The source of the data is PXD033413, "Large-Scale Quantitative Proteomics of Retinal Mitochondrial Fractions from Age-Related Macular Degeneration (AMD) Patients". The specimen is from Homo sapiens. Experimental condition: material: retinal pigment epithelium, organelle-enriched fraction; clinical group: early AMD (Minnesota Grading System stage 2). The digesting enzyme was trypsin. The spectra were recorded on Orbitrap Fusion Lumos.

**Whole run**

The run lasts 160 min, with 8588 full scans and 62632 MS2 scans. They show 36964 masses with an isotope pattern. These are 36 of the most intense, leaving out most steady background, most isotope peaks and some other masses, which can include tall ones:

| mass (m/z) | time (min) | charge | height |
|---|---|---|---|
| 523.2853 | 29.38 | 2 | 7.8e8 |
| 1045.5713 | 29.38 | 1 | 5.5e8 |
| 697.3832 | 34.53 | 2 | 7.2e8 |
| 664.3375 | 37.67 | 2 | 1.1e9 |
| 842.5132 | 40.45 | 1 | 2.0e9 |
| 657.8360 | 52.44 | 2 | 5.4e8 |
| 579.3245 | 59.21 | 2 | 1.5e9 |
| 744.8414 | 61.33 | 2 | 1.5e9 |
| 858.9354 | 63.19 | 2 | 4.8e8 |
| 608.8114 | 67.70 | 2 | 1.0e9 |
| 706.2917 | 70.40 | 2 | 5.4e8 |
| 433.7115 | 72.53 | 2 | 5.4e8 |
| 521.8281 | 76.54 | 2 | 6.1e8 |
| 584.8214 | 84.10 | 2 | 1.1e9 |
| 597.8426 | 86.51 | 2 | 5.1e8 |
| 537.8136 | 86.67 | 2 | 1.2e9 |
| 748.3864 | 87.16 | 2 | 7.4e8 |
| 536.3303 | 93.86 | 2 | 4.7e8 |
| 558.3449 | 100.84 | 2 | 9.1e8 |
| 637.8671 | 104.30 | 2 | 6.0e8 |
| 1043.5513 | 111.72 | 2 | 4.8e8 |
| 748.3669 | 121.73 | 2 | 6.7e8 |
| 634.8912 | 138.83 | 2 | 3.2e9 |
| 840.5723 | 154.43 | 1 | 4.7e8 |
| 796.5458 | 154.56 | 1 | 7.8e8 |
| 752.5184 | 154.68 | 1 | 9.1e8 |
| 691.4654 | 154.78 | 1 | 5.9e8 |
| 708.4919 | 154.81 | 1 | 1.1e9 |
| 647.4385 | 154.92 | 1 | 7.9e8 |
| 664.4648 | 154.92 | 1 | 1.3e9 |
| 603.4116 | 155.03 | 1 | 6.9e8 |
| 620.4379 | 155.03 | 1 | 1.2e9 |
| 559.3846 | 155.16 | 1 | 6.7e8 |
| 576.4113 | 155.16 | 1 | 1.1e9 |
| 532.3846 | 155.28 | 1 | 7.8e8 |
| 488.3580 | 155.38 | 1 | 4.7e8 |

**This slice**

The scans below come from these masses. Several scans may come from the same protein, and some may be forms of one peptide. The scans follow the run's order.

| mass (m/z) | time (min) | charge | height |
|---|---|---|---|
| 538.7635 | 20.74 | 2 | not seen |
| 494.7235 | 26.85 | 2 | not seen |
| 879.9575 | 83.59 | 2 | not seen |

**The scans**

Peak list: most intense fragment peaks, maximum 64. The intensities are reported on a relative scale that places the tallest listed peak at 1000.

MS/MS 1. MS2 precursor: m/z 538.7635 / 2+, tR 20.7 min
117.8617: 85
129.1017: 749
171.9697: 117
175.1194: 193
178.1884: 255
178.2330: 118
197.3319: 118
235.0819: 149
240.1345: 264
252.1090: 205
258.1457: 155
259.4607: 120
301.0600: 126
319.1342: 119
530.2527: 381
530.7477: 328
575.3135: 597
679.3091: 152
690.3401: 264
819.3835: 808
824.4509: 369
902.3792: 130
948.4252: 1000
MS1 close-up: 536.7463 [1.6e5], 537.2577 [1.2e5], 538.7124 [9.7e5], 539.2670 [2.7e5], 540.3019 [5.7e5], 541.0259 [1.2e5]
Candidates:
1) KEEDGTLER [99%]
From: Sodium- and chloride-dependent GABA transporter 2 (SLC6A13, Q9NSD5)
Peak labels:
117.8617: 85 = none
129.1017: 749 = none
171.9697: 117 = none
175.1194: 193 = y1
178.1884: 255 = none
178.2330: 118 = none
197.3319: 118 = none
235.0819: 149 = none
240.1345: 264 = b2-H2O
252.1090: 205 = none
258.1457: 155 = b2
259.4607: 120 = none
301.0600: 126 = none
319.1342: 119 = none
530.2527: 381 = parent-NH3(2+)
530.7477: 328 = none
575.3135: 597 = y5
679.3091: 152 = none
690.3401: 264 = y6
819.3835: 808 = y7
824.4509: 369 = none
902.3792: 130 = none
948.4252: 1000 = y8

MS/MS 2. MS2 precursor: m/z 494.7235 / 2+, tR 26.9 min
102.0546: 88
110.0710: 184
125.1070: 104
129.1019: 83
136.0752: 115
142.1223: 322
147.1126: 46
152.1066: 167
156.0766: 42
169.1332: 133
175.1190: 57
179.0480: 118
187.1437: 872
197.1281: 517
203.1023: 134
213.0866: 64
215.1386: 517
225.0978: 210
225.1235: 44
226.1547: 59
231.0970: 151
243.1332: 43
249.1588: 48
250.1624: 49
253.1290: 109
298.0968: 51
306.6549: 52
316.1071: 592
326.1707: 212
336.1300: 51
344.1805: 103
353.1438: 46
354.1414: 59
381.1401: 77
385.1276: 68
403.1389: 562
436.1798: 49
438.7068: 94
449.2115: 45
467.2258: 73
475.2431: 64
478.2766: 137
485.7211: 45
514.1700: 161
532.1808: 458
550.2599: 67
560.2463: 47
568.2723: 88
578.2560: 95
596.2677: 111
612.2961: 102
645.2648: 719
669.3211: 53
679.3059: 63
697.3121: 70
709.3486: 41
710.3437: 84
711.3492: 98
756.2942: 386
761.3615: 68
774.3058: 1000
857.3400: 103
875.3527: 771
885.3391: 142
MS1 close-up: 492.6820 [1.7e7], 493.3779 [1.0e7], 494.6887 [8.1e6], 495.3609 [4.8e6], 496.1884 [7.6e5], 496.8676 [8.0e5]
Candidates:
1) LTELESHC[Carbamidomethyl] [99%]
From: Sodium- and chloride-dependent GABA transporter 2 (SLC6A13, Q9NSD5)
Peak labels:
102.0546: 88 = imm. E
110.0710: 184 = imm. H
125.1070: 104 = none
129.1019: 83 = none
136.0752: 115 = none
142.1223: 322 = none
147.1126: 46 = none
152.1066: 167 = none
156.0766: 42 = none
169.1332: 133 = none
175.1190: 57 = none
179.0480: 118 = y1
187.1437: 872 = a2
197.1281: 517 = b2-H2O
203.1023: 134 = internal-TE-CO
213.0866: 64 = internal-TE-H2O
215.1386: 517 = b2
225.0978: 210 = internal-SH
225.1235: 44 = internal-EL-H2O
226.1547: 59 = none
231.0970: 151 = internal-TE
243.1332: 43 = internal-EL
249.1588: 48 = none
250.1624: 49 = none
253.1290: 109 = none
298.0968: 51 = y2-H2O
306.6549: 52 = none
316.1071: 592 = y2
326.1707: 212 = b3-H2O
336.1300: 51 = internal-ESH-H2O
344.1805: 103 = b3
353.1438: 46 = none
354.1414: 59 = internal-ESH
381.1401: 77 = none
385.1276: 68 = y3-H2O
403.1389: 562 = y3
436.1798: 49 = none
438.7068: 94 = none
449.2115: 45 = none
467.2258: 73 = internal-LESH
475.2431: 64 = none
478.2766: 137 = none
485.7211: 45 = parent-H2O(2+)
514.1700: 161 = y4-H2O
532.1808: 458 = y4
550.2599: 67 = none
560.2463: 47 = none
568.2723: 88 = none
578.2560: 95 = none
596.2677: 111 = none
612.2961: 102 = none
645.2648: 719 = y5
669.3211: 53 = none
679.3059: 63 = none
697.3121: 70 = none
709.3486: 41 = none
710.3437: 84 = none
711.3492: 98 = none
756.2942: 386 = y6-H2O
761.3615: 68 = none
774.3058: 1000 = y6
857.3400: 103 = y7-H2O
875.3527: 771 = y7
885.3391: 142 = none

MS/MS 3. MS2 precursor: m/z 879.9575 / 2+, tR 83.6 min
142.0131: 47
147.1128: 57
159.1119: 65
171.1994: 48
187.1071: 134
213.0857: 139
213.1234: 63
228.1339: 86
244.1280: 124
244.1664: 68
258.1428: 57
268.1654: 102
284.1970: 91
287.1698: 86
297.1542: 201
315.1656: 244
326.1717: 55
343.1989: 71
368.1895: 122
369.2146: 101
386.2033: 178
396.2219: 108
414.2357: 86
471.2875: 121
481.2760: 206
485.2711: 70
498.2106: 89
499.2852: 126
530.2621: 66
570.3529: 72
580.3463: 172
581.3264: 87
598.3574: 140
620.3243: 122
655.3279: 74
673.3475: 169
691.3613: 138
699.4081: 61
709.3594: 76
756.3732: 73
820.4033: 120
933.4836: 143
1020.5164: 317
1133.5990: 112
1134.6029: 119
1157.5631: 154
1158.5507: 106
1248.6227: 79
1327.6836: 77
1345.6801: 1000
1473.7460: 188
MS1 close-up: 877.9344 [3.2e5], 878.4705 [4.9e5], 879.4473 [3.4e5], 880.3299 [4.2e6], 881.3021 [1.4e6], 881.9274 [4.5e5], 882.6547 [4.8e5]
Candidates:
1) VSVGAPDLSLEASEGSIK [99%]
From: Neuroblast differentiation-associated protein AHNAK (AHNAK, Q09666)
Peak labels:
142.0131: 47 = none
147.1128: 57 = y1
159.1119: 65 = a2
171.1994: 48 = none
187.1071: 134 = b2
213.0857: 139 = internal-PD
213.1234: 63 = none
228.1339: 86 = internal-VGA
244.1280: 124 = internal-SVG
244.1664: 68 = none
258.1428: 57 = internal-GSI
268.1654: 102 = b3-H2O
284.1970: 91 = none
287.1698: 86 = none
297.1542: 201 = none
315.1656: 244 = internal-SVGA
326.1717: 55 = internal-PDL
343.1989: 71 = b4
368.1895: 122 = none
369.2146: 101 = none
386.2033: 178 = none
396.2219: 108 = b5-H2O
414.2357: 86 = b5
471.2875: 121 = none
481.2760: 206 = none
485.2711: 70 = none
498.2106: 89 = none
499.2852: 126 = none
530.2621: 66 = none
570.3529: 72 = none
580.3463: 172 = none
581.3264: 87 = none
598.3574: 140 = none
620.3243: 122 = y6
655.3279: 74 = internal-PDLSLE
673.3475: 169 = y13(2+)
691.3613: 138 = y7
699.4081: 61 = none
709.3594: 76 = none
756.3732: 73 = none
820.4033: 120 = y8
933.4836: 143 = y9
1020.5164: 317 = y10
1133.5990: 112 = y11
1134.6029: 119 = y11 isotope
1157.5631: 154 = none
1158.5507: 106 = none
1248.6227: 79 = y12
1327.6836: 77 = y13-H2O
1345.6801: 1000 = y13
1473.7460: 188 = y15

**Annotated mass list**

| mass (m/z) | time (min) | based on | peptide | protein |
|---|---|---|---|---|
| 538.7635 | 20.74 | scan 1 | KEEDGTLER | SLC6A13 |
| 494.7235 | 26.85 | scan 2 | LTELESHC[Carbamidomethyl] | SLC6A13 |
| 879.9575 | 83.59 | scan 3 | VSVGAPDLSLEASEGSIK | AHNAK |

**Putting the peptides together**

- Scans 1 and 2: 2 peptides of Sodium- and chloride-dependent GABA transporter 2 (SLC6A13, Q9NSD5). These scans cover residues 24-32 and 595-602 of its 602 residues.